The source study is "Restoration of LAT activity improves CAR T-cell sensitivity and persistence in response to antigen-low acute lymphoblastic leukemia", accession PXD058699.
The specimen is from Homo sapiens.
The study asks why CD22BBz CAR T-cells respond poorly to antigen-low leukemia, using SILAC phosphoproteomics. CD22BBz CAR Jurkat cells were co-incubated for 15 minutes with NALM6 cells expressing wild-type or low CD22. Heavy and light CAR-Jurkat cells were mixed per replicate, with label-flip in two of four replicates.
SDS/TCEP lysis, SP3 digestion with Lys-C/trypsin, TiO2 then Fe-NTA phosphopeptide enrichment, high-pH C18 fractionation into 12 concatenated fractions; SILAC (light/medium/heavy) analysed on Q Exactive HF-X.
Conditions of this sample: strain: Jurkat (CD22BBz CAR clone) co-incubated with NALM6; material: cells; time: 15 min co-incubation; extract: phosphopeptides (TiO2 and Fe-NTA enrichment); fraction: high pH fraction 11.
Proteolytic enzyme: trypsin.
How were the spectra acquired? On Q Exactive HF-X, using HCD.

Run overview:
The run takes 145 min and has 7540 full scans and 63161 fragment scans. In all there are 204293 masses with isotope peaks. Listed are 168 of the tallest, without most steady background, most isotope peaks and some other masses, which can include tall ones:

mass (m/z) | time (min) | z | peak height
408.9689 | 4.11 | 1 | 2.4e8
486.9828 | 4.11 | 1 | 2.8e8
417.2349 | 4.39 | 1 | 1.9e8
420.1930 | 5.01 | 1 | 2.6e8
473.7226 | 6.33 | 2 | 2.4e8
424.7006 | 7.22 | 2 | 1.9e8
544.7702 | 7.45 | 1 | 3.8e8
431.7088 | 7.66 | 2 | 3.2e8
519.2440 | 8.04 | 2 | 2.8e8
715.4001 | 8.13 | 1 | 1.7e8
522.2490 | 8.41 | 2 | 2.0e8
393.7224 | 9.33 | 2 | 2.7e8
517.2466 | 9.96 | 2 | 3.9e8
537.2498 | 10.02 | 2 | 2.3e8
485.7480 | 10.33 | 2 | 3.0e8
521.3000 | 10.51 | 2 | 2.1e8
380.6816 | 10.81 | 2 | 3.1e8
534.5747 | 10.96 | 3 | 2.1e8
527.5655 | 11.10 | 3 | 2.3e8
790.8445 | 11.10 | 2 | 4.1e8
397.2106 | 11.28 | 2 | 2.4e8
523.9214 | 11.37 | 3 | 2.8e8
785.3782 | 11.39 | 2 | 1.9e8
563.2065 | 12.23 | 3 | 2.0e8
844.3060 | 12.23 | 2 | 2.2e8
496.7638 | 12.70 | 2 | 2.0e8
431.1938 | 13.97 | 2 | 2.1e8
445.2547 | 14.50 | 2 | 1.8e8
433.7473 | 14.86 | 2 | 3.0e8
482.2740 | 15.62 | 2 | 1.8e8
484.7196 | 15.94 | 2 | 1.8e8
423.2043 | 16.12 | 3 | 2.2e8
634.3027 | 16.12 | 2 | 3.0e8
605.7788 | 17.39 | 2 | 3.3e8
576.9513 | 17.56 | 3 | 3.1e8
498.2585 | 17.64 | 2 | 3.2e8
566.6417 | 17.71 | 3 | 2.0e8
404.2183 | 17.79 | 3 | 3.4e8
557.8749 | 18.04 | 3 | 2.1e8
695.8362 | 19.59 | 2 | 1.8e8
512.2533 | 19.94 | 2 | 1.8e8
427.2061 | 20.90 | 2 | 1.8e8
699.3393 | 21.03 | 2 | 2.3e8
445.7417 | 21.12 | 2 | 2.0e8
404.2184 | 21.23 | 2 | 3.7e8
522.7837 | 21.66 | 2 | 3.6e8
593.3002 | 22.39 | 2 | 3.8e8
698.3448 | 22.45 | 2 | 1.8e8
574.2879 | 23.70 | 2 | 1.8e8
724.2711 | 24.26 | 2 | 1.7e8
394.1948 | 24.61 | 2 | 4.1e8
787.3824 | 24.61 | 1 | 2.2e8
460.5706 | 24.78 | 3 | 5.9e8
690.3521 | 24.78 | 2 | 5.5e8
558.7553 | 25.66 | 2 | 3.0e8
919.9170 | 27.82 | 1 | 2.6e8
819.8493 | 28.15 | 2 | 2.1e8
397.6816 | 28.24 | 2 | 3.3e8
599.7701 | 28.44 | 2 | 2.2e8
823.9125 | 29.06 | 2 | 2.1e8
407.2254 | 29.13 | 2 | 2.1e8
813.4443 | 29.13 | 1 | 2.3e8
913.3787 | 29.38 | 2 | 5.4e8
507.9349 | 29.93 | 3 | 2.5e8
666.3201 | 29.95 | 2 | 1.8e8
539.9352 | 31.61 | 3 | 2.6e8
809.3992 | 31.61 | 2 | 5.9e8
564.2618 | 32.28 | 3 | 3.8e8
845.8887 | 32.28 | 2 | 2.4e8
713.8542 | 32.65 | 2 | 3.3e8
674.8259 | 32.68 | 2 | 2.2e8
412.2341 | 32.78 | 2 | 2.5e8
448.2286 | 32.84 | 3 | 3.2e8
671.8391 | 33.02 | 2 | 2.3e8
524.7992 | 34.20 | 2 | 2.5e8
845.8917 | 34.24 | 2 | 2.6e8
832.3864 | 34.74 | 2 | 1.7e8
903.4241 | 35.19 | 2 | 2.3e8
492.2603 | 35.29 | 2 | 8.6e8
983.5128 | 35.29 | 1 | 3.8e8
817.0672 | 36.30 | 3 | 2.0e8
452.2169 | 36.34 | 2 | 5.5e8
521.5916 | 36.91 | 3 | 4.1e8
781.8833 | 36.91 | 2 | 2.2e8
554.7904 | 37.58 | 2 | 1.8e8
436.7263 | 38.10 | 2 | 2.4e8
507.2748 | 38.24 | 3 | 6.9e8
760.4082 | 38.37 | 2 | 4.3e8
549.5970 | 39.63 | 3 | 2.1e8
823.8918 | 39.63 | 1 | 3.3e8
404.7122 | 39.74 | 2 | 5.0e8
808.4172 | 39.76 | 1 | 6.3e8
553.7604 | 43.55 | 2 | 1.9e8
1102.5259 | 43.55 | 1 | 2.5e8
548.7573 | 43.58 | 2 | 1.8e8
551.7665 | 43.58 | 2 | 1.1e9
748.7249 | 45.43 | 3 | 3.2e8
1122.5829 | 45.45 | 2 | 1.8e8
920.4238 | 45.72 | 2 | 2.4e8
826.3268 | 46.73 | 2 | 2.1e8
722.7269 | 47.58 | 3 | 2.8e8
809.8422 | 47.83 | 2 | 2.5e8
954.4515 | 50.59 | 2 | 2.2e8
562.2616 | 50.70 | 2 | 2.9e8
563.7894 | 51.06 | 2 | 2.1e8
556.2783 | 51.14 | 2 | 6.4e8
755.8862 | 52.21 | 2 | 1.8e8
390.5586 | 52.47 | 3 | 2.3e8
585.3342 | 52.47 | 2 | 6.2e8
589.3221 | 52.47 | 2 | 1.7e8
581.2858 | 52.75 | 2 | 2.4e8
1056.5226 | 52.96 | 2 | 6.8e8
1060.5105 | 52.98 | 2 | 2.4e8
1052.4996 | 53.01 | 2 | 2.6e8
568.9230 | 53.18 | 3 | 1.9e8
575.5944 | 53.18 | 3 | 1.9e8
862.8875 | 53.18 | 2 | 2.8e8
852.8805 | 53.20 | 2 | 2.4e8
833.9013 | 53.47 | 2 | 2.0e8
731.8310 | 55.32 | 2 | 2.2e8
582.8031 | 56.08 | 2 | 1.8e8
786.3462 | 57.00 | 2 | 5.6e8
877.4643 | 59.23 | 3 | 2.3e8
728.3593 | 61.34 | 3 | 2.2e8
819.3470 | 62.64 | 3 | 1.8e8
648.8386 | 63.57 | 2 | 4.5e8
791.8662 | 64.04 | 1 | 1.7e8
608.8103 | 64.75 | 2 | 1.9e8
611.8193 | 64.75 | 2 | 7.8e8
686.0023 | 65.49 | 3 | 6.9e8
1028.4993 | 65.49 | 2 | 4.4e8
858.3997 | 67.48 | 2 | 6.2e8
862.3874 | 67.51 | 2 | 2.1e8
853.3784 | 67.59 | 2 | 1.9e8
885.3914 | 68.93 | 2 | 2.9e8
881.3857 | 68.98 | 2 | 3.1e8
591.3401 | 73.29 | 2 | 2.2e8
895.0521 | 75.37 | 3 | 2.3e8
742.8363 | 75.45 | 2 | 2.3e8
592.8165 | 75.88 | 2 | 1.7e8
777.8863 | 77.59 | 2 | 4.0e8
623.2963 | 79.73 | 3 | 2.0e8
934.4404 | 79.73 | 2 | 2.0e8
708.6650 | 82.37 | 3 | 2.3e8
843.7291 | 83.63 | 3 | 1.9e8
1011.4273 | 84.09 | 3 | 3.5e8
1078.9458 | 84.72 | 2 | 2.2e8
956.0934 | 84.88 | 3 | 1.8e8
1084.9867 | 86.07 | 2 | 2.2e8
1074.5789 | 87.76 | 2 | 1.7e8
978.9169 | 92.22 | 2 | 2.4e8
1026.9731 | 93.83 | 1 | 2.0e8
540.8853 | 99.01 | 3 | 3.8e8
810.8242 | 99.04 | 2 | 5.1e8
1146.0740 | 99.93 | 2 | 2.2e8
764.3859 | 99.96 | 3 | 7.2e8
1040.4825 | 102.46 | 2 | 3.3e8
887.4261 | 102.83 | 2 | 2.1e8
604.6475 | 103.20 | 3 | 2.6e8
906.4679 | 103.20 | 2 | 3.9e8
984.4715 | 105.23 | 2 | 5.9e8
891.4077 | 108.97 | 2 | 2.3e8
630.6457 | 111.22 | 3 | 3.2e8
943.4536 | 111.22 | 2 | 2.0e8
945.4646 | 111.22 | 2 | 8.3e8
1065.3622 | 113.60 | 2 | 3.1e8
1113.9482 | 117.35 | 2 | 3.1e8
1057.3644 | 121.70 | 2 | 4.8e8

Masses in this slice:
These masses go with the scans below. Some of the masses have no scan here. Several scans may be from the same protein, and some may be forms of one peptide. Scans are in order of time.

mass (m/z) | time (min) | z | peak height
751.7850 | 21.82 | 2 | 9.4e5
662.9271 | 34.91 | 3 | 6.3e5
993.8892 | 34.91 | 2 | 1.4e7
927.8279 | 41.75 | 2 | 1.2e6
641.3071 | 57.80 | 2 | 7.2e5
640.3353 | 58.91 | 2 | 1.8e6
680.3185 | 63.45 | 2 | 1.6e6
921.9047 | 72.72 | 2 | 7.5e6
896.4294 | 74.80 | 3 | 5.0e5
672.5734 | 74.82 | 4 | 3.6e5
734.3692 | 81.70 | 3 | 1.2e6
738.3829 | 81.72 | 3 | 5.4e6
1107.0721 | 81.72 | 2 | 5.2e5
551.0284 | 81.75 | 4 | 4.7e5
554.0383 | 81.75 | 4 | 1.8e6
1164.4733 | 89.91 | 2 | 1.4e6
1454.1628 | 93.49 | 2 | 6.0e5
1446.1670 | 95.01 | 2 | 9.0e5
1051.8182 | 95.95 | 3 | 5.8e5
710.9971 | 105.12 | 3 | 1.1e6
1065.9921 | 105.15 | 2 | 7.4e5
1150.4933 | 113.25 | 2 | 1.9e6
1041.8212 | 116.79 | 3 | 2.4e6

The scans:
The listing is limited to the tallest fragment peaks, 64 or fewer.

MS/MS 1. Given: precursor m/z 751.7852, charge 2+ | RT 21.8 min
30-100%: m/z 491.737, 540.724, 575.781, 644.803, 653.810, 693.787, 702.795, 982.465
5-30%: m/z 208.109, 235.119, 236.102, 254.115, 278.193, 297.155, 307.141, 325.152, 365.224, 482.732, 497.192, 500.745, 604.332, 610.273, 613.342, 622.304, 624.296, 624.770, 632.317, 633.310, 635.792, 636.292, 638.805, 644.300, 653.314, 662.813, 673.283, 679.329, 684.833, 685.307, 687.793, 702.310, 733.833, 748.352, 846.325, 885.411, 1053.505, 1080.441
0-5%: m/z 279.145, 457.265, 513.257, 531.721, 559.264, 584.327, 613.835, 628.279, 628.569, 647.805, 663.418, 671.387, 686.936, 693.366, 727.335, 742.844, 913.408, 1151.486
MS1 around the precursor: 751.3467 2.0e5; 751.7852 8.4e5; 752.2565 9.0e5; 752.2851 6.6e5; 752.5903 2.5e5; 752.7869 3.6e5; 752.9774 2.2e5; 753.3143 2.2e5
ID: SS[Phospho]PAPHS[Phospho]GPC[Carbamidomethyl]PSR[Label:13C(6)] (90%) / S[Phospho]SPAPHS[Phospho]GPC[Carbamidomethyl]PSR[Label:13C(6)] (10%)
Localization is not certain.
From: Proline-rich protein 5 (PRR5, P85299)
Identified fragments under the best match:
mz,ion
235.119,internal PH
254.115,b3-H3PO4
325.152,b4-H3PO4
365.224,y3
491.737,y9-H3PO4²⁺
531.721,y9-H2O²⁺
540.724,y9²⁺
559.264,b6-H3PO4
575.781,y11-H3PO4²⁺
622.304,y5
624.770,y11²⁺
679.329,y6
702.795,precursor-H3PO4²⁺
748.352,y7-H3PO4
846.325,y7
885.411,y8-H3PO4
982.465,y9-H3PO4
1053.505,y10-H3PO4
1080.441,y9
1151.486,y10

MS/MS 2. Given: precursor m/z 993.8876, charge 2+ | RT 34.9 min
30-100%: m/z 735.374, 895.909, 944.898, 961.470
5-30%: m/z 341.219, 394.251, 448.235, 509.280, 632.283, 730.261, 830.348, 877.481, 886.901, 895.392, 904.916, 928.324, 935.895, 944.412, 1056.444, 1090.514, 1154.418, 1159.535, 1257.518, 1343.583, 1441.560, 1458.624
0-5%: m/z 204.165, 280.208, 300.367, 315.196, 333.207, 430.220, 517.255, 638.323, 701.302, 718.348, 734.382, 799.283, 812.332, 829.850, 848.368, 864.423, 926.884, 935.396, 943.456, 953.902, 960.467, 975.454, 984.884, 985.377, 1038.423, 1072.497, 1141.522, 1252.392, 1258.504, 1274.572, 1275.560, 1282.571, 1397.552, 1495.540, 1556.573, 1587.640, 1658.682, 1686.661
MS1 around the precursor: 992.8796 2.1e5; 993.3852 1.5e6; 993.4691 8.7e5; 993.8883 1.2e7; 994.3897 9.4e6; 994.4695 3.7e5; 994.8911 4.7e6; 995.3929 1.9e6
ID: K[Label:2H(4)]AEDS[Phospho]DS[Phospho]EPEPEDNVR[Label:13C(6)] (99%)
From: 5'-3' exoribonuclease 2 (XRN2, Q9H0D6)
Identified fragments:
mz,ion
204.165,b2
280.208,y2
315.196,b3-H2O
333.207,b3
394.251,y3
430.220,b4-H2O
448.235,b4
509.280,y4
517.255,b5-H3PO4
632.283,b6-H3PO4
638.323,y5
718.348,y6-NH3
730.261,b6
735.374,y6
799.283,b7-H3PO4
864.423,y7
928.324,b8-H3PO4
943.456,y8-H2O
944.898,precursor-H3PO4²⁺
961.470,y8
984.884,precursor-H2O²⁺
985.377,precursor-NH3²⁺
1072.497,y9-H2O
1090.514,y9
1154.418,b10-H3PO4
1159.535,y10-H3PO4
1252.392,b10
1257.518,y10
1274.572,y11-H3PO4
1441.560,y12-H3PO4
1495.540,b13-H3PO4

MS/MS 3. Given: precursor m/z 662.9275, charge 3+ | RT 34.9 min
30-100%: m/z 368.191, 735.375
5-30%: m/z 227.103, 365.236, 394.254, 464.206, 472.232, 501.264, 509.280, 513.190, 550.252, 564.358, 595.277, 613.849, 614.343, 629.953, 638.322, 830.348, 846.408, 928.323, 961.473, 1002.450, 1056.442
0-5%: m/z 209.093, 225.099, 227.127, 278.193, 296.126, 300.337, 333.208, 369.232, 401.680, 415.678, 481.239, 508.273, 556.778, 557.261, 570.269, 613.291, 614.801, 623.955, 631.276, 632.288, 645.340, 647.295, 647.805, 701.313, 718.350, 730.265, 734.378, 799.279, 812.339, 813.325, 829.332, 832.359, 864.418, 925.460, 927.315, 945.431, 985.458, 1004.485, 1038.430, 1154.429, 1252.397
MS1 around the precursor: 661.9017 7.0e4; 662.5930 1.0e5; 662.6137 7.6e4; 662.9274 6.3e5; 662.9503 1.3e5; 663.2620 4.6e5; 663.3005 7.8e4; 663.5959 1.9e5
Same neutral mass as scan 2, at another charge and at about the same time. The peaks in common include scan 2's b6, b10, y3, y4, y5, y6, y7 and y8.
ID: K[Label:2H(4)]AEDS[Phospho]DS[Phospho]EPEPEDNVR[Label:13C(6)] (99%)
From: 5'-3' exoribonuclease 2 (XRN2, Q9H0D6)
Identified fragments:
mz,ion
209.093,internal EP-H2O
227.103,internal EP
333.208,b3
368.191,y6²⁺
394.254,y3
472.232,y8-H2O²⁺
481.239,y8²⁺
509.280,y4
513.190,b9-H3PO4²⁺
632.288,b6-H3PO4
638.322,y5
718.350,y6-NH3
730.265,b6
735.375,y6
799.279,b7-H3PO4
846.408,y7-H2O
864.418,y7
928.323,b8-H3PO4
961.473,y8
1154.429,b10-H3PO4
1252.397,b10

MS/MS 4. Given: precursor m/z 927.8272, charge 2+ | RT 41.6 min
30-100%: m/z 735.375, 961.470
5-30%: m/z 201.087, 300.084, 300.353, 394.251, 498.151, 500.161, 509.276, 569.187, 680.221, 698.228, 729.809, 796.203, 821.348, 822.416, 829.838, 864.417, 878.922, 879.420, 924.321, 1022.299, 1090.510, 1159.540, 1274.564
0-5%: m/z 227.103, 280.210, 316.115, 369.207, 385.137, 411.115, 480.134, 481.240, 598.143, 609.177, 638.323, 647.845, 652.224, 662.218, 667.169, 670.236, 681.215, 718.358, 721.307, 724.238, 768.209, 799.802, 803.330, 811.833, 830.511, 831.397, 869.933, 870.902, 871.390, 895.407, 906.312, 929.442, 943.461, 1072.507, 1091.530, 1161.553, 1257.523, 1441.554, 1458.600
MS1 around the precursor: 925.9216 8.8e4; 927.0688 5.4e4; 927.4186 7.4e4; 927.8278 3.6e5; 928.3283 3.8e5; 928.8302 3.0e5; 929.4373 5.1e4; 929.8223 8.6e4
Relative to scan 2, the neutral mass is about 132.12 Da lighter. Shared peaks include scan 2's y3, y4, y5, y6, y7, y8, y9 and y10. Moved by the same mass: that scan's b3 to 201.087 (b2 here), b4 to 316.115 (b3 here), b6 to 598.143 (b5 here).
ID: AEDS[Phospho]DS[Phospho]EPEPEDNVR[Label:13C(6)] (99%)
From: 5'-3' exoribonuclease 2 (XRN2, Q9H0D6)
Identified fragments:
mz,ion
201.087,b2
227.103,internal EP
280.210,y2
316.115,b3
385.137,b4-H3PO4
394.251,y3
481.240,y8²⁺
500.161,b5-H3PO4
509.276,y4
598.143,b5
638.323,y5
667.169,b6-H3PO4
735.375,y6
796.203,b7-H3PO4
864.417,y7
943.461,y8-H2O
961.470,y8
1022.299,b9-H3PO4
1072.507,y9-H2O
1090.510,y9
1159.540,y10-H3PO4
1257.523,y10
1274.564,y11-H3PO4
1441.554,y12-H3PO4

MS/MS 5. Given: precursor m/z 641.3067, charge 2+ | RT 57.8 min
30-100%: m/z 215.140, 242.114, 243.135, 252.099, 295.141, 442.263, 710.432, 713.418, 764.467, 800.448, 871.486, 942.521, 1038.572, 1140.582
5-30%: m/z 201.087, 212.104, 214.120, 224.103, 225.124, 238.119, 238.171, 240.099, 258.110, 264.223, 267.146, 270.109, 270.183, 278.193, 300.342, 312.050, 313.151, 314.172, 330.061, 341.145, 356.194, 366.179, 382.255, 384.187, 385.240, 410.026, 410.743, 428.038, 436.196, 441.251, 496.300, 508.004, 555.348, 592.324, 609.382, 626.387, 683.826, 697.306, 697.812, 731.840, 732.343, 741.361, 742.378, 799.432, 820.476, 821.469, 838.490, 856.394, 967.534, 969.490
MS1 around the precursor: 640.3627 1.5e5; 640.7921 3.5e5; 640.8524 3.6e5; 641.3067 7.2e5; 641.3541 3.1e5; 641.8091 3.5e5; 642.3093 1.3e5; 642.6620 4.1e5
ID: AS[Phospho]TAASSALGFSK[Label:2H(4)] (85%) / AST[Phospho]AASSALGFSK[Label:2H(4)] (15%)
Localization is not certain.
From: Isoform 5 of Histone-lysine N-methyltransferase NSD2 (NSD2, O96028-5) (or a close relative)
Identified fragments under the best match:
mz,ion
238.171,y2
242.114,b3-H3PO4
313.151,b4-H3PO4
384.187,b5-H3PO4
385.240,y3
442.263,y4
555.348,y5
592.324,precursor-H3PO4²⁺
626.387,y6
713.418,y7
742.378,b9-H3PO4
800.448,y8
871.486,y9
942.521,y10

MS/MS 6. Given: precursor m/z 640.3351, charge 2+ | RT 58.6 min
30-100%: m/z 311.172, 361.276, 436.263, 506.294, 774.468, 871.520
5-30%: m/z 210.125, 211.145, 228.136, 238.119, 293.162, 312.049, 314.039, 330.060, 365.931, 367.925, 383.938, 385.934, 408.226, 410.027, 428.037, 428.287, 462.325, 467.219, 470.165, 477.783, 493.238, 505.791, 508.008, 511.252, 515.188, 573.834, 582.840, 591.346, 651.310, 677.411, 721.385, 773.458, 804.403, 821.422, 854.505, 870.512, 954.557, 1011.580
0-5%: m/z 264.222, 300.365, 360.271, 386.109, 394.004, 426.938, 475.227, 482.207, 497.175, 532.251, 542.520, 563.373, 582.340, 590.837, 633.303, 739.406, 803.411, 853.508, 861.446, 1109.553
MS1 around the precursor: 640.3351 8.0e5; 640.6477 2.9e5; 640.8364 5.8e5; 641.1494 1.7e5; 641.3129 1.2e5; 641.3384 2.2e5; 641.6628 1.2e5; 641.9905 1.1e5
ID: GIGT[Phospho]PPNTTPIK[Label:2H(4)] (99%)
From: Isoform 5 of Histone-lysine N-methyltransferase NSD2 (NSD2, O96028-5) (or a close relative)
Identified fragments:
mz,ion
210.125,b3-H2O
211.145,internal PI
228.136,b3
264.222,y2
311.172,b4-H3PO4
361.276,y3
408.226,b5-H3PO4
436.263,y8²⁺
462.325,y4
477.783,y9-H3PO4²⁺
506.294,y10-H3PO4²⁺
511.252,internal PPNTT
563.373,y5
591.346,precursor-H3PO4²⁺
677.411,y6
774.468,y7
821.422,b9-H3PO4
853.508,y8-H2O
854.505,y8-NH3
871.520,y8
954.557,y9-H3PO4
1011.580,y10-H3PO4
1109.553,y10

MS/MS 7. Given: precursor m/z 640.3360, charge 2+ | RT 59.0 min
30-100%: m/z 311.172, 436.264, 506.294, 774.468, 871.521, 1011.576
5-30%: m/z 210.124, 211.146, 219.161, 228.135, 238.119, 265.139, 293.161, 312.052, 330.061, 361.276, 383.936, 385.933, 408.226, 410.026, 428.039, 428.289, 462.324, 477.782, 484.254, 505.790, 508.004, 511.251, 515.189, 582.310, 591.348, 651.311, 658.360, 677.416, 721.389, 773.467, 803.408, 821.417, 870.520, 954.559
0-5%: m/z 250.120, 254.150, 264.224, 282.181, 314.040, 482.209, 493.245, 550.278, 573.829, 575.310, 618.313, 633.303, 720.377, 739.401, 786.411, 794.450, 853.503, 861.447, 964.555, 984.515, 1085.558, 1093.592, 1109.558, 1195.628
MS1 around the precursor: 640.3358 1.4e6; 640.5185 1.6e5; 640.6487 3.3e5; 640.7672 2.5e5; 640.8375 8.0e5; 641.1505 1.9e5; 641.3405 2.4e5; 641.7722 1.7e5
Same precursor as scan 6 and at about the same time. Shared peaks include that scan's y2, y3, y4, y6, y7, y8, y8²⁺ and y10.
ID: GIGT[Phospho]PPNTTPIK[Label:2H(4)] (99%)
From: Isoform 5 of Histone-lysine N-methyltransferase NSD2 (NSD2, O96028-5) (or a close relative)
Identified fragments:
mz,ion
210.124,b3-H2O
211.146,internal PI
228.135,b3
264.224,y2
311.172,b4-H3PO4
361.276,y3
408.226,b5-H3PO4
436.264,y8²⁺
462.324,y4
477.782,y9-H3PO4²⁺
506.294,y10-H3PO4²⁺
511.251,internal PPNTT
591.348,precursor-H3PO4²⁺
677.416,y6
720.377,b8-H3PO4
774.468,y7
821.417,b9-H3PO4
853.503,y8-H2O
871.521,y8
954.559,y9-H3PO4
1011.576,y10-H3PO4
1109.558,y10

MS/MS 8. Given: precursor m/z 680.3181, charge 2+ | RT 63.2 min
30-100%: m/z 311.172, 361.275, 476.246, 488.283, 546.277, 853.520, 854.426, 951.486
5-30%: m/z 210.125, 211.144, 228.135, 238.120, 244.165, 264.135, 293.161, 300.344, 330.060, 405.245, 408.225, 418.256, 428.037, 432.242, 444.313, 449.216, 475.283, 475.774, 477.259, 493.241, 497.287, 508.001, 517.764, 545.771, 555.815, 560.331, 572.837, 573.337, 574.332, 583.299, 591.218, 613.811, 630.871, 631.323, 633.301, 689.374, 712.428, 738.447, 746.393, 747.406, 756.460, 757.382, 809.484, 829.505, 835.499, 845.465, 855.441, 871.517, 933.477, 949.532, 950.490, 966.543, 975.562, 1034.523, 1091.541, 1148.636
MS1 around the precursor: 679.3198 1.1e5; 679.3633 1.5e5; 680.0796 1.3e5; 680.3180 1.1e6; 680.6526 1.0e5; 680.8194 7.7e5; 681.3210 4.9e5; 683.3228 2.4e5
Compared with scan 7, this peptide measures about 79.96 Da heavier. The peaks in common include that scan's b3 and y3. Shifted by that mass, divided by the ion's charge: scan 7's y6 to 757.382, y7 to 854.426, y8 to 951.486, y8²⁺ to 476.246.
ID: GIGT[Phospho]PPNTT[Phospho]PIK[Label:2H(4)] (95%)
From: Isoform 5 of Histone-lysine N-methyltransferase NSD2 (NSD2, O96028-5) (or a close relative)
Identified fragments:
mz,ion
210.125,b3-H2O
211.144,internal PI
228.135,b3
311.172,b4-H3PO4
361.275,y3
408.225,b5-H3PO4
444.313,y4-H3PO4
476.246,y8²⁺
517.764,y9-H3PO4²⁺
546.277,y10-H3PO4²⁺
591.218,internal PPNTT[Phospho]
631.323,precursor-H3PO4²⁺
756.460,y7-H3PO4
757.382,y6
854.426,y7
933.477,y8-H2O
951.486,y8
1034.523,y9-H3PO4
1091.541,y10-H3PO4

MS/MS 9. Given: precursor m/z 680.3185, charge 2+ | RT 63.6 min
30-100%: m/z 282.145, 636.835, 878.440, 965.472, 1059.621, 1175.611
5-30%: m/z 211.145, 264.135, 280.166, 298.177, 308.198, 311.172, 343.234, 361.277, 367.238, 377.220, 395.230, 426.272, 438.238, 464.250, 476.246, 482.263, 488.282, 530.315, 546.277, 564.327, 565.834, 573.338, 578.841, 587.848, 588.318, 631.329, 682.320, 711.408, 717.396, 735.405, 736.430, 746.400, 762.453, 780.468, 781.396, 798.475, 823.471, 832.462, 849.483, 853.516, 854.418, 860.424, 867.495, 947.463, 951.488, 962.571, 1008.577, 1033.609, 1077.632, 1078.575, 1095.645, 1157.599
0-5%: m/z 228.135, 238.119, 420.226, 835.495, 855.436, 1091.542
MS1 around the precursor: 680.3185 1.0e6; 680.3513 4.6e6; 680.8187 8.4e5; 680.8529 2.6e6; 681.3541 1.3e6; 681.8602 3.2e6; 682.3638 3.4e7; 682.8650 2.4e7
Same precursor as scan 8 and at about the same time. The peaks in common include that scan's b3, y3, y8 and y8²⁺.
ID: GIGT[Phospho]PPNTT[Phospho]PIK[Label:2H(4)] (70%) / GIGT[Phospho]PPNT[Phospho]TPIK[Label:2H(4)] (15%) / something else (15%)
Localization is not certain.
From: Isoform 5 of Histone-lysine N-methyltransferase NSD2 (NSD2, O96028-5) (or a close relative)
Identified fragments under the best match:
mz,ion
228.135,b3
311.172,b4-H3PO4
361.277,y3
476.246,y8²⁺
546.277,y10-H3PO4²⁺
631.329,precursor-H3PO4²⁺
853.516,y8-H3PO4
951.488,y8
1091.542,y10-H3PO4

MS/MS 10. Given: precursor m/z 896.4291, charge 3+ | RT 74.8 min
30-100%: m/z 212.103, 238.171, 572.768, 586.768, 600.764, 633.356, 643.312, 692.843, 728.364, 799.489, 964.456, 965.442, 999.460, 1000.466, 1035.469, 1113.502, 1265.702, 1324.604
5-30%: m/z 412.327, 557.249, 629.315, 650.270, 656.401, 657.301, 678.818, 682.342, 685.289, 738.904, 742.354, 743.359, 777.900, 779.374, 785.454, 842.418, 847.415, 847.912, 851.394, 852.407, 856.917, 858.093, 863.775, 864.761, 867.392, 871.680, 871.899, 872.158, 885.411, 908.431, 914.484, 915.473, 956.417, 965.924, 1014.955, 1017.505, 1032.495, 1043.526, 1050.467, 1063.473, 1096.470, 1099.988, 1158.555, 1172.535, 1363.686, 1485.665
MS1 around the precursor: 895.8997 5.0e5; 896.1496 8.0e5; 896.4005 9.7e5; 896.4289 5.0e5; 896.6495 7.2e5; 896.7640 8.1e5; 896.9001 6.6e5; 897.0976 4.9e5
ID: FDVGHESINNPNPNMLS[Phospho]K[Label:2H(4)]EEISK[Label:2H(4)] (85%) / something else (15%)
From: Regulator of G-protein signaling 12 (RGS12, O14924)
Identified fragments:
mz,ion
238.171,y2
557.249,b10²⁺
633.356,y11-H3PO4²⁺
657.301,a6
682.342,y11²⁺
685.289,b6
738.904,y13-H3PO4²⁺
779.374,y13-NH3²⁺
863.775,precursor-H3PO4³⁺
867.392,b8-H2O
885.411,b8
999.460,b9
1000.466,b9 M+1
1017.505,y18-H3PO4²⁺
1096.470,b10-NH3
1113.502,b10
1265.702,y11-H3PO4
1324.604,b12
1363.686,y11

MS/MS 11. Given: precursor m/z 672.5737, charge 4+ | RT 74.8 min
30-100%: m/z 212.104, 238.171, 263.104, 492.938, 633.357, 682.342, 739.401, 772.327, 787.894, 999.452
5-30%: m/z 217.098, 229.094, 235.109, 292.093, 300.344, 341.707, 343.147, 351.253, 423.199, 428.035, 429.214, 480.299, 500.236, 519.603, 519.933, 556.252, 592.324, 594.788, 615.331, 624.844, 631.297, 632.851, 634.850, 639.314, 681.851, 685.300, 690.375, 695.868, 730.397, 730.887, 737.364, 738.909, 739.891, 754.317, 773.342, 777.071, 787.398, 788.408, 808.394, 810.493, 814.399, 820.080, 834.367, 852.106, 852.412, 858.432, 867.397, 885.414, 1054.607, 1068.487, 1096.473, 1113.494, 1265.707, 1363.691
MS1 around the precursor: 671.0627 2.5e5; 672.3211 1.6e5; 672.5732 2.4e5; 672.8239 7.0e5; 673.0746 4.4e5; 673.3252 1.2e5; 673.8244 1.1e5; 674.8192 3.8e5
Same neutral mass as scan 10, at another charge and at about the same time. Shared peaks include scan 10's b6, b8, b9, b10, y2, y11 and y11²⁺.
ID: FDVGHESINNPNPNMLS[Phospho]K[Label:2H(4)]EEISK[Label:2H(4)] (99%)
From: Regulator of G-protein signaling 12 (RGS12, O14924)
Identified fragments:
mz,ion
212.104,internal NP
229.094,internal NN
235.109,a2
238.171,y2
263.104,b2
343.147,b6²⁺
351.253,y3
423.199,internal VGHE
480.299,y4
500.236,b9²⁺
556.252,b5
592.324,y5-NH3
633.357,y11-H3PO4²⁺
639.314,y16³⁺
682.342,y11²⁺
685.300,b6
690.375,y12-H3PO4²⁺
738.909,y13-H3PO4²⁺
754.317,b7-H2O
772.327,b7
787.894,y13²⁺
810.493,y7-H3PO4
867.397,b8-H2O
885.414,b8
999.452,b9
1054.607,y9-H3PO4
1096.473,b10-NH3
1113.494,b10
1265.707,y11-H3PO4
1363.691,y11

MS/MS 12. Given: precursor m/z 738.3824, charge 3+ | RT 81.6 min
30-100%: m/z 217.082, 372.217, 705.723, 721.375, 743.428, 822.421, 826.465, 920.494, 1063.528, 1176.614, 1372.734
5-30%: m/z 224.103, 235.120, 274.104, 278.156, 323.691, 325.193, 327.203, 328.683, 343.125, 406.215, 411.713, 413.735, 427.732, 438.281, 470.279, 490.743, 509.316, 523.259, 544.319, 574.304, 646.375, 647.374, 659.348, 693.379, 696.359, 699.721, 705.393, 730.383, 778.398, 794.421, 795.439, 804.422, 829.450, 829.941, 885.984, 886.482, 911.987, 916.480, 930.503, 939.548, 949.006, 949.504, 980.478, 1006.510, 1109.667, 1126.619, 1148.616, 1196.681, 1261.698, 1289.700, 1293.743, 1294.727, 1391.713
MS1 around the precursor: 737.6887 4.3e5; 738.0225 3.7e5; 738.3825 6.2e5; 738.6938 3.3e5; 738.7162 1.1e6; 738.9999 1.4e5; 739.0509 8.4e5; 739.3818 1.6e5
ID: R[Label:13C(6)]DQPAFTPSGILT[Phospho]PHALGSR[Label:13C(6)] (99%)
From: 5'-3' exoribonuclease 2 (XRN2, Q9H0D6)
Identified fragments:
mz,ion
235.120,internal PH
278.156,b2
323.691,y6²⁺
325.193,y3
372.217,y7²⁺
406.215,b3
411.713,b7²⁺
413.735,y8-H3PO4²⁺
438.281,y4
470.279,y9-H3PO4²⁺
509.316,y5
523.259,b10-H2O²⁺
574.304,b5
646.375,y6
647.374,y13-H3PO4²⁺
693.379,a6
696.359,y13²⁺
705.723,precursor-H3PO4³⁺
721.375,b6
743.428,y7
822.421,b7
826.465,y8-H3PO4
939.548,y9-H3PO4
1006.510,b9
1063.528,b10
1148.616,a11
1176.614,b11
1196.681,y12-H3PO4
1261.698,a12
1289.700,b12
1293.743,y13-H3PO4
1372.734,b13-H3PO4
1391.713,y13

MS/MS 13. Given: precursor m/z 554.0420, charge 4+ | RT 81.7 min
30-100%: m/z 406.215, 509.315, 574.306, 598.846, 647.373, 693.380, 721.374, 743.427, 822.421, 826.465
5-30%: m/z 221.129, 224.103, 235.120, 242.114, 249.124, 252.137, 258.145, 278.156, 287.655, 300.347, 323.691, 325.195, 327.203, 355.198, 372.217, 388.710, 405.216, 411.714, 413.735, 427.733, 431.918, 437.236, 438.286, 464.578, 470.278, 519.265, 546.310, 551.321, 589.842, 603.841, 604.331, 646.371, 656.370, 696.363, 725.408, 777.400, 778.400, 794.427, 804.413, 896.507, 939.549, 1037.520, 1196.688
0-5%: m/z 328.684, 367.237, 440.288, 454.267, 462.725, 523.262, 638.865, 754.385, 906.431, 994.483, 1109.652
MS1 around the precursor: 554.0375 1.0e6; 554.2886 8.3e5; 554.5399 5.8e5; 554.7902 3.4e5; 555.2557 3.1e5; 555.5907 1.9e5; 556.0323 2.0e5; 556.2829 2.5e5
Same neutral mass as scan 12, in a different charge state and at about the same time. Recurring here: scan 12's b7²⁺, y3, y5, y6, y6²⁺, y7, y7²⁺ and y13²⁺.
ID: R[Label:13C(6)]DQPAFTPSGILT[Phospho]PHALGSR[Label:13C(6)] (90%)
From: 5'-3' exoribonuclease 2 (XRN2, Q9H0D6)
Identified fragments:
mz,ion
221.129,internal FT-CO
224.103,internal PSG-H2O
235.120,internal PH
242.114,internal PSG
249.124,internal FT
252.137,b4²⁺
258.145,internal SGI
278.156,b2
287.655,b5²⁺
323.691,y6²⁺
325.195,y3
355.198,internal PSGI
372.217,y7²⁺
406.215,b3
411.714,b7²⁺
413.735,y8-H3PO4²⁺
462.725,y8²⁺
464.578,y13³⁺
470.278,y9-H3PO4²⁺
509.315,y5
519.265,y9²⁺
523.262,b10-H2O²⁺
546.310,a5
574.306,b5
598.846,y12-H3PO4²⁺
646.371,y6
647.373,y13-H3PO4²⁺
693.380,a6
696.363,y13²⁺
721.374,b6
743.427,y7
794.427,a7
804.413,b7-H2O
822.421,b7
826.465,y8-H3PO4
906.431,y8-H2O
939.549,y9-H3PO4
1037.520,y9
1109.652,y11-H3PO4
1196.688,y12-H3PO4

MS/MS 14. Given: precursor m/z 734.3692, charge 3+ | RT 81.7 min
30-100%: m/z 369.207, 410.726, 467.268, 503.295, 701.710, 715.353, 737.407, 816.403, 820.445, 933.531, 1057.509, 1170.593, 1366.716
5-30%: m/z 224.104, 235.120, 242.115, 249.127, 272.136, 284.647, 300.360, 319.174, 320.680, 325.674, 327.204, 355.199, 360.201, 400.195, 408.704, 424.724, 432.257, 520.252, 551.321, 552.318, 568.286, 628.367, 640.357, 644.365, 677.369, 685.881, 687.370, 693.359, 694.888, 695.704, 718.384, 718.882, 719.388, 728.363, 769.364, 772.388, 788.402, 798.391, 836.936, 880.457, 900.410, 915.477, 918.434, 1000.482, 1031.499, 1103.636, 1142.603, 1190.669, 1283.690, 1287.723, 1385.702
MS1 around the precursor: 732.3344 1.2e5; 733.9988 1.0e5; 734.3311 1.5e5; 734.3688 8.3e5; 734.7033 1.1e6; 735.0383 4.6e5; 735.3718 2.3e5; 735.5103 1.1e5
ID: RDQPAFTPSGILT[Phospho]PHALGSR (99%)
From: 5'-3' exoribonuclease 2 (XRN2, Q9H0D6)
Identified fragments:
mz,ion
224.104,internal PSG-H2O
235.120,internal PH
242.115,internal PSG
249.127,b4²⁺
272.136,b2
284.647,b5²⁺
319.174,y3
320.680,y6²⁺
355.199,internal PSGI
360.201,y7-H2O²⁺
369.207,y7²⁺
400.195,b3
408.704,b7²⁺
410.726,y8-H3PO4²⁺
432.257,y4
467.268,y9-H3PO4²⁺
503.295,y5
520.252,b10-H2O²⁺
552.318,y11-H3PO4²⁺
568.286,b5
640.357,y6
644.365,y13-H3PO4²⁺
693.359,y13²⁺
694.888,y14-H3PO4²⁺
701.710,precursor-H3PO4³⁺
715.353,b6
719.388,y7-H2O
728.363,precursor-H2O³⁺
737.407,y7
788.402,a7
798.391,b7-H2O
816.403,b7
820.445,y8-H3PO4
900.410,y8-H2O
933.531,y9-H3PO4
1000.482,b9
1031.499,y9
1057.509,b10
1103.636,y11-H3PO4
1142.603,a11
1170.593,b11
1190.669,y12-H3PO4
1283.690,b12
1287.723,y13-H3PO4
1366.716,b13-H3PO4
1385.702,y13

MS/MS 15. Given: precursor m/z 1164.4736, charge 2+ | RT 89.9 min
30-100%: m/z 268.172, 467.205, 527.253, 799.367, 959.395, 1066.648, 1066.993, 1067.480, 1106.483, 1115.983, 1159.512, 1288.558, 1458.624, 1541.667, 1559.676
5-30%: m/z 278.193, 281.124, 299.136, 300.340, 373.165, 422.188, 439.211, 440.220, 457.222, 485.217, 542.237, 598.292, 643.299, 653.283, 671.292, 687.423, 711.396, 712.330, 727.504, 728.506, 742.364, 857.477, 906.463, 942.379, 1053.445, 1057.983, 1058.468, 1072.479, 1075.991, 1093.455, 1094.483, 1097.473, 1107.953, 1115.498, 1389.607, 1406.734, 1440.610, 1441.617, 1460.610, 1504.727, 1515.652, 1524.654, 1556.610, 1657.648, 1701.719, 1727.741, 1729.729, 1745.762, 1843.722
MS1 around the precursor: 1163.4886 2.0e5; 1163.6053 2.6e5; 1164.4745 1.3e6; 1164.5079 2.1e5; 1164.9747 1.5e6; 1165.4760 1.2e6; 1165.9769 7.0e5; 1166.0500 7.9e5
ID: GPGSWWTS[Phospho]TESLC[Carbamidomethyl]SNASGDSR[Label:13C(6)] (95%)
From: KN motif and ankyrin repeat domain-containing protein 2 (KANK2, Q63ZY3)
Identified fragments:
mz,ion
268.172,y2
281.124,b4-H2O
299.136,b4
373.165,internal WW
440.220,y4
457.222,a5
467.205,b5-H2O
485.217,b5
527.253,y5
598.292,y6
643.299,a6
653.283,b6-H2O
671.292,b6
712.330,y7
799.367,y8
942.379,y9-NH3
959.395,y9
1072.479,y10
1159.512,y11
1288.558,y12
1389.607,y13
1458.624,y14-H3PO4
1556.610,y14
1559.676,y15-H3PO4
1657.648,y15
1745.762,y16-H3PO4
1843.722,y16

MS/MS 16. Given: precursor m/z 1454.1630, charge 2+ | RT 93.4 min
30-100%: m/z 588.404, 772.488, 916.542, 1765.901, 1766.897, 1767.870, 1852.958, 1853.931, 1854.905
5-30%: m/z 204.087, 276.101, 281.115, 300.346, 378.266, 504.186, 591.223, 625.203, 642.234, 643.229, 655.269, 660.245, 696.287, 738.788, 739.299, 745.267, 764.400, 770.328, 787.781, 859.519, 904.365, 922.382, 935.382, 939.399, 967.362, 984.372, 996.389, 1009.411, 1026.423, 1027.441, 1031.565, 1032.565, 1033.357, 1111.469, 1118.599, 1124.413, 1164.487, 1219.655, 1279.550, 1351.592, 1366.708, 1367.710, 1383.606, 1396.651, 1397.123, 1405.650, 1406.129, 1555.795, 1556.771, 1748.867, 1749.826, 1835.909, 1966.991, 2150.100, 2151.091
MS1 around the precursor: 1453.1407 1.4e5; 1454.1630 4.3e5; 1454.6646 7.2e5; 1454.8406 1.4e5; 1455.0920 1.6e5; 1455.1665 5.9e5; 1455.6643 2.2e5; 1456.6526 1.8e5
ID: M[Oxidation]QNNSS[Phospho]PSISPNTSFTSDGSPSPLGGIK[Label:2H(4)] (90%)
From: 5'-3' exoribonuclease 2 (XRN2, Q9H0D6)
Identified fragments:
mz,ion
276.101,b2
378.266,y4
504.186,b4
588.404,y6
591.223,b5
660.245,b6-H3PO4
772.488,y8
859.519,y9
916.542,y10
1031.565,y11
1032.565,y11 M+1
1118.599,y12
1124.413,b10-H2O
1219.655,y13
1366.708,y14
1367.710,y14 M+1
1748.867,y18-NH3
1765.901,y18
1766.897,y18 M+1
1835.909,y19-NH3
1852.958,y19
2150.100,y22
2151.091,y22 M+1

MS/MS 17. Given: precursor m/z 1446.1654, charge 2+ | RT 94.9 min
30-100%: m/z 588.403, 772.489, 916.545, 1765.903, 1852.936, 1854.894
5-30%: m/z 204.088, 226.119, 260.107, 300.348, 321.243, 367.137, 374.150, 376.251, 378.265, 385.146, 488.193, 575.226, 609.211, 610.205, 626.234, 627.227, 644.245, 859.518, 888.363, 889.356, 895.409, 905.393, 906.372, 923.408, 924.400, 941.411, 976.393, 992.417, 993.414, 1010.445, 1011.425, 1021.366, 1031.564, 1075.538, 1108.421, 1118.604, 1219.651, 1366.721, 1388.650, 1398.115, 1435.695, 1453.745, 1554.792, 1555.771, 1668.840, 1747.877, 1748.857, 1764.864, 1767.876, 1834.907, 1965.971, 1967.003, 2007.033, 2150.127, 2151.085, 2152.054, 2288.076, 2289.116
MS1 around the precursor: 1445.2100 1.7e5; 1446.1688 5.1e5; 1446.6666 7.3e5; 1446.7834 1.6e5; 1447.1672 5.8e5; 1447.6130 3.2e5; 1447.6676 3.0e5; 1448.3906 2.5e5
Against scan 16, this peptide measures about 16.00 Da lighter. Shared peaks include that scan's y10, y11, y12, y13, y14, y18, y19 and y22. Moved by the same mass: that scan's b2 to 260.107, b4 to 488.193, b5 to 575.226.
ID: MQNNSS[Phospho]PSISPNTSFTSDGSPSPLGGIK[Label:2H(4)] (95%)
From: 5'-3' exoribonuclease 2 (XRN2, Q9H0D6)
Identified fragments:
mz,ion
260.107,b2
321.243,y3
374.150,b3
378.265,y4
488.193,b4
575.226,b5
588.403,y6
644.245,b6-H3PO4
772.489,y8
859.518,y9
916.545,y10
941.411,b9-H3PO4
1031.564,y11
1075.538,y22²⁺
1108.421,b10-H2O
1118.604,y12
1219.651,y13
1366.721,y14
1453.745,y15
1554.792,y16
1668.840,y17
1747.877,y18-H2O
1748.857,y18-NH3
1765.903,y18
1834.907,y19-H2O
1852.936,y19
2150.127,y22

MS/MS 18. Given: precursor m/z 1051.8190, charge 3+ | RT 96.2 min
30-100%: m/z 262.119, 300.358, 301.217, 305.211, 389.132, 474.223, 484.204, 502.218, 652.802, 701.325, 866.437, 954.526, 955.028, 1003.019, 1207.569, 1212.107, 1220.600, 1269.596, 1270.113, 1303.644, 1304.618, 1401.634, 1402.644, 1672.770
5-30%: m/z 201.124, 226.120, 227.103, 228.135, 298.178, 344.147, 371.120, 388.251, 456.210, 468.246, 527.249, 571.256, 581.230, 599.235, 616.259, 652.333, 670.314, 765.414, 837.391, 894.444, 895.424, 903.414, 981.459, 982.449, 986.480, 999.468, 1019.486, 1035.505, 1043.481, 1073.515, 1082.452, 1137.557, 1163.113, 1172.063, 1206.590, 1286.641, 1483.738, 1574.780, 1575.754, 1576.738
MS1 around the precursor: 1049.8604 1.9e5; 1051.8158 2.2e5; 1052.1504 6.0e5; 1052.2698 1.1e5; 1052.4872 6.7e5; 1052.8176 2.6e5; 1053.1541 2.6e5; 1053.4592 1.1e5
ID: GTDDLNPVTST[Phospho]PAK[Label:2H(4)]PSSPPPEFSFNT[Phospho]PGK[Label:2H(4)] (35%) / GTDDLNPVTS[Phospho]TPAK[Label:2H(4)]PSSPPPEFSFNT[Phospho]PGK[Label:2H(4)] (25%) / GTDDLNPVT[Phospho]STPAK[Label:2H(4)]PSSPPPEFSFNT[Phospho]PGK[Label:2H(4)] (15%) / GTDDLNPVTST[Phospho]PAK[Label:2H(4)]PSSPPPEFS[Phospho]FNTPGK[Label:2H(4)] (10%) / something else (15%)
Localization is not certain.
From: Zinc transporter 6 (SLC30A6, Q6NXT4), if the peptide is right
Identified fragments under the best match:
mz,ion
298.178,internal PVT
301.217,internal PAK[Label:2H(4)]
305.211,y3
344.147,internal DDL
371.120,b4-H2O
388.251,y4-H3PO4
389.132,b4
474.223,a5
484.204,b5-H2O
502.218,b5
599.235,b6-NH3
616.259,b6
652.333,y12-H3PO4²⁺
652.802,y11²⁺
701.325,y12²⁺
894.444,y16-NH3²⁺
895.424,b9-H2O
982.449,b10-H2O
1172.063,y22-H3PO4²⁺
1206.590,y11-H3PO4
1220.600,y23-H3PO4²⁺
1269.596,y23²⁺
1303.644,y12-H3PO4
1401.634,y12
1402.644,y12 M+1
1574.780,y15-H3PO4
1672.770,y15

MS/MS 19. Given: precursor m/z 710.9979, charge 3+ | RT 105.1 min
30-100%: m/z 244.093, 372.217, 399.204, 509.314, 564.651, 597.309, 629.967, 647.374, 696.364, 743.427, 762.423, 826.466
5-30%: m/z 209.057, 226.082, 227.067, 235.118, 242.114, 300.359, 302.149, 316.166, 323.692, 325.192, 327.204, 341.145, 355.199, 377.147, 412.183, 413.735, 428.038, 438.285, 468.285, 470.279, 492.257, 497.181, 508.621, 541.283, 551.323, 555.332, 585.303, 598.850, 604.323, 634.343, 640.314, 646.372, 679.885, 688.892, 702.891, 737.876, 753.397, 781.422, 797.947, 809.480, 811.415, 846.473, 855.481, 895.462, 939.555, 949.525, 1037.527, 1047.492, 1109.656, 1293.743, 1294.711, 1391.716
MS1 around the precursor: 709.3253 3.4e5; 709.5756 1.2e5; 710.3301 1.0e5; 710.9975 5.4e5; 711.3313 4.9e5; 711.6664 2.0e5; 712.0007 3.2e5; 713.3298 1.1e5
Relative to scan 12, the neutral mass is about 82.15 Da lighter. Shared peaks include that scan's y3, y5, y6, y6²⁺, y7, y7²⁺, y13 and y13²⁺.
ID: DQPAFT[Phospho]PSGILT[Phospho]PHALGSR[Label:13C(6)] (99%)
From: 5'-3' exoribonuclease 2 (XRN2, Q9H0D6)
Identified fragments:
mz,ion
226.082,b2-H2O
227.067,b2-NH3
235.118,internal PH
242.114,internal PSG
244.093,b2
316.166,internal PAF
323.692,y6²⁺
325.192,y3
341.145,b3
355.199,internal PSGI
372.217,y7²⁺
412.183,b4
413.735,y8-H3PO4²⁺
468.285,internal PSGIL
470.279,y9-H3PO4²⁺
497.181,internal PAFT[Phospho]
509.314,y5
555.332,y11-H3PO4²⁺
598.850,y12-H3PO4²⁺
604.323,y11²⁺
629.967,y17³⁺
646.372,y6
647.374,y13-H3PO4²⁺
696.364,y13²⁺
737.876,y14-H3PO4²⁺
743.427,y7
811.415,y15-H3PO4²⁺
826.466,y8-H3PO4
895.462,y17-H3PO4²⁺
939.555,y9-H3PO4
1037.527,y9
1109.656,y11-H3PO4
1293.743,y13-H3PO4
1391.716,y13

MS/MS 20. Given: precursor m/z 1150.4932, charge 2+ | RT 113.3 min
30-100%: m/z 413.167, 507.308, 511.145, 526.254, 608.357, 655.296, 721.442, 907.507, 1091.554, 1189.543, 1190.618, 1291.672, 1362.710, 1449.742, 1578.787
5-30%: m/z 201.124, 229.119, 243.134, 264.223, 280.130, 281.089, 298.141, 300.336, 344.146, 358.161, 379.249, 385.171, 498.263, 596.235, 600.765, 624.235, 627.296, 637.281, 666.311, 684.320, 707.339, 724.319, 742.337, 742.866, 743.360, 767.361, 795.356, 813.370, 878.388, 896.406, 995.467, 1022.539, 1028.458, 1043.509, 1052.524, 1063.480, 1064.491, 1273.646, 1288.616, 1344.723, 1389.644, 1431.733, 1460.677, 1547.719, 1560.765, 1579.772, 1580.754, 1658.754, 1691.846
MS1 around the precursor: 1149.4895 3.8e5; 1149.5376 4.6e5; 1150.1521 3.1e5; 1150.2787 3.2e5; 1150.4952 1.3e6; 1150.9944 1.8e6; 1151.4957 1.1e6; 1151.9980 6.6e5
ID: S[Phospho]LDDLESATVS[Phospho]DGELTGADLK[Label:2H(4)] (99%)
From: Regulator of G-protein signaling 12 (RGS12, O14924)
Identified fragments:
mz,ion
201.124,internal TV
229.119,internal LD
243.134,internal LE
264.223,y2
281.089,b2
298.141,b3-H3PO4
344.146,internal LDD
358.161,internal DLE
379.249,y3
413.167,b4-H3PO4
507.308,y5
511.145,b4
526.254,b5-H3PO4
596.235,a5
608.357,y6
624.235,b5
655.296,b6-H3PO4
721.442,y7
742.337,b7-H3PO4
813.370,b8-H3PO4
907.507,y9
1022.539,y10
1091.554,y11-H3PO4
1189.543,y11
1190.618,y12-H3PO4
1288.616,y12
1291.672,y13-H3PO4
1362.710,y14-H3PO4
1389.644,y13
1449.742,y15-H3PO4
1460.677,y14
1547.719,y15
1578.787,y16-H3PO4
1658.754,y16-H2O
1691.846,y17-H3PO4

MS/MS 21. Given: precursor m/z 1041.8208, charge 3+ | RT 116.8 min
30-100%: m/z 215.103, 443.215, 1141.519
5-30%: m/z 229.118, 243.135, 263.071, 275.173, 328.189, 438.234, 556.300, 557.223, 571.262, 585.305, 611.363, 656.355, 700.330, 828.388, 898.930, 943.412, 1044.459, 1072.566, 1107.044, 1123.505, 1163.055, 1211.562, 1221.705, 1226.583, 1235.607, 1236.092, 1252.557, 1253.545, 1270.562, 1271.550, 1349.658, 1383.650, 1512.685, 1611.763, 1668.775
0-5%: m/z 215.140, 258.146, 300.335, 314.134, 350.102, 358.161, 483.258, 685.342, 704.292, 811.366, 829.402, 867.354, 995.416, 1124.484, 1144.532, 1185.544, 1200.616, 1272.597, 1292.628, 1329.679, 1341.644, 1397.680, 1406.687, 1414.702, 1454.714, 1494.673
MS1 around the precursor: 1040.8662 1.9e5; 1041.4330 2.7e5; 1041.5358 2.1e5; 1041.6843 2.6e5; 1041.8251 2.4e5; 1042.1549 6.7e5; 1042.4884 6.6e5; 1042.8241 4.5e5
ID: DVLDIEQFS[Phospho]TVKGVELEPTDQDFYQK (75%) / DVLDIEQFST[Phospho]VKGVELEPTDQDFYQK (25%)
Localization is not certain.
From: G protein-coupled receptor kinase 6 (GRK6, P43250)
Identified fragments under the best match:
mz,ion
215.103,b2
215.140,internal IE-CO
229.118,internal LD
243.135,internal IE
258.146,y2-NH3
275.173,y2
314.134,internal PTD
328.189,b3
358.161,internal DIE
438.234,y3
443.215,b4
556.300,b5
557.223,internal PTDQD
571.262,y9²⁺
585.305,y4
685.342,b6
700.330,y5
704.292,internal PTDQDF
811.366,y6-NH3
828.388,y6
898.930,y15²⁺
943.412,y7
1044.459,y8
1107.044,y19-H3PO4²⁺
1123.505,y9-H2O
1124.484,y9-NH3
1141.519,y9
1211.562,y20-NH3²⁺
1235.607,y21-H3PO4²⁺
1252.557,y10-H2O
1253.545,y10-NH3
1270.562,y10
1349.658,y23-H3PO4²⁺
1383.650,y11
1414.702,b13-H3PO4
1494.673,b13-H2O
1512.685,b13
1611.763,b14
1668.775,y14

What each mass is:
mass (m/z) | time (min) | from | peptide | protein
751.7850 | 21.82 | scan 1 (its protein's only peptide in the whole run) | SS[Phospho]PAPHS[Phospho]GPC[Carbamidomethyl]PSR[Label:13C(6)] (site uncertain) | PRR5 (rests on one peptide)
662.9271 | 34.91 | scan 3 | K[Label:2H(4)]AEDS[Phospho]DS[Phospho]EPEPEDNVR[Label:13C(6)] | XRN2
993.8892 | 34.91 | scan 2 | K[Label:2H(4)]AEDS[Phospho]DS[Phospho]EPEPEDNVR[Label:13C(6)] | XRN2
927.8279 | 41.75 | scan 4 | AEDS[Phospho]DS[Phospho]EPEPEDNVR[Label:13C(6)] | XRN2
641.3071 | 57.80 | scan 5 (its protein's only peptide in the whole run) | AS[Phospho]TAASSALGFSK[Label:2H(4)] (site uncertain) | NSD2 (or a close relative) (rests on one peptide)
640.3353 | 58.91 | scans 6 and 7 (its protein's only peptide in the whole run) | GIGT[Phospho]PPNTTPIK[Label:2H(4)] | NSD2 (or a close relative) (rests on one peptide)
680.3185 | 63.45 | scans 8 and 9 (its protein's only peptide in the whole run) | GIGT[Phospho]PPNTT[Phospho]PIK[Label:2H(4)] | NSD2 (or a close relative) (rests on one peptide)
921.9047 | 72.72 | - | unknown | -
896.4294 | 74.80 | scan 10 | FDVGHESINNPNPNMLS[Phospho]K[Label:2H(4)]EEISK[Label:2H(4)] | RGS12
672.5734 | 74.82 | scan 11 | FDVGHESINNPNPNMLS[Phospho]K[Label:2H(4)]EEISK[Label:2H(4)] | RGS12
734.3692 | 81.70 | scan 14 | RDQPAFTPSGILT[Phospho]PHALGSR | XRN2
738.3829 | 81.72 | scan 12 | R[Label:13C(6)]DQPAFTPSGILT[Phospho]PHALGSR[Label:13C(6)] | XRN2
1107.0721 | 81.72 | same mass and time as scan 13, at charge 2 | R[Label:13C(6)]DQPAFTPSGILT[Phospho]PHALGSR[Label:13C(6)] | XRN2
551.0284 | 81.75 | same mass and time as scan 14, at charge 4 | RDQPAFTPSGILT[Phospho]PHALGSR | XRN2
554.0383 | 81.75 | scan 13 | R[Label:13C(6)]DQPAFTPSGILT[Phospho]PHALGSR[Label:13C(6)] | XRN2
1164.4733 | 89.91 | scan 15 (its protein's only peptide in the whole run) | GPGSWWTS[Phospho]TESLC[Carbamidomethyl]SNASGDSR[Label:13C(6)] | KANK2 (rests on one peptide)
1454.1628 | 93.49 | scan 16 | M[Oxidation]QNNSS[Phospho]PSISPNTSFTSDGSPSPLGGIK[Label:2H(4)] | XRN2
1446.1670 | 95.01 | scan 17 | MQNNSS[Phospho]PSISPNTSFTSDGSPSPLGGIK[Label:2H(4)] | XRN2
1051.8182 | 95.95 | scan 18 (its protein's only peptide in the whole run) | GTDDLNPVTST[Phospho]PAK[Label:2H(4)]PSSPPPEFSFNT[Phospho]PGK[Label:2H(4)] (only a guess) | SLC30A6, if the peptide is right (rests on one peptide)
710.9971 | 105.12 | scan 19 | DQPAFT[Phospho]PSGILT[Phospho]PHALGSR[Label:13C(6)] | XRN2
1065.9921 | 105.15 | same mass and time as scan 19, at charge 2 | DQPAFT[Phospho]PSGILT[Phospho]PHALGSR[Label:13C(6)] | XRN2
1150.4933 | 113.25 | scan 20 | S[Phospho]LDDLESATVS[Phospho]DGELTGADLK[Label:2H(4)] | RGS12
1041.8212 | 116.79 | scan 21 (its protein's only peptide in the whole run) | DVLDIEQFS[Phospho]TVKGVELEPTDQDFYQK (site uncertain) | GRK6 (rests on one peptide)

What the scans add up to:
- Scans 2, 3, 4, 12, 13, 14, 16, 17 and 19: 5 peptides of 5'-3' exoribonuclease 2 (XRN2, Q9H0D6). These scans cover residues 427-446, 466-493 and 495-510 of its 950 residues.
- Scans 5, 6, 7, 8 and 9: 2 peptides of Isoform 5 of Histone-lysine N-methyltransferase NSD2 (NSD2, O96028-5). These scans cover residues 107-118 and 603-615 of its 629 residues. Each could also come from a close relative.
- Scans 10, 11 and 20: 2 peptides of Regulator of G-protein signaling 12 (RGS12, O14924). These scans cover residues 179-201 and 661-681 of its 1447 residues.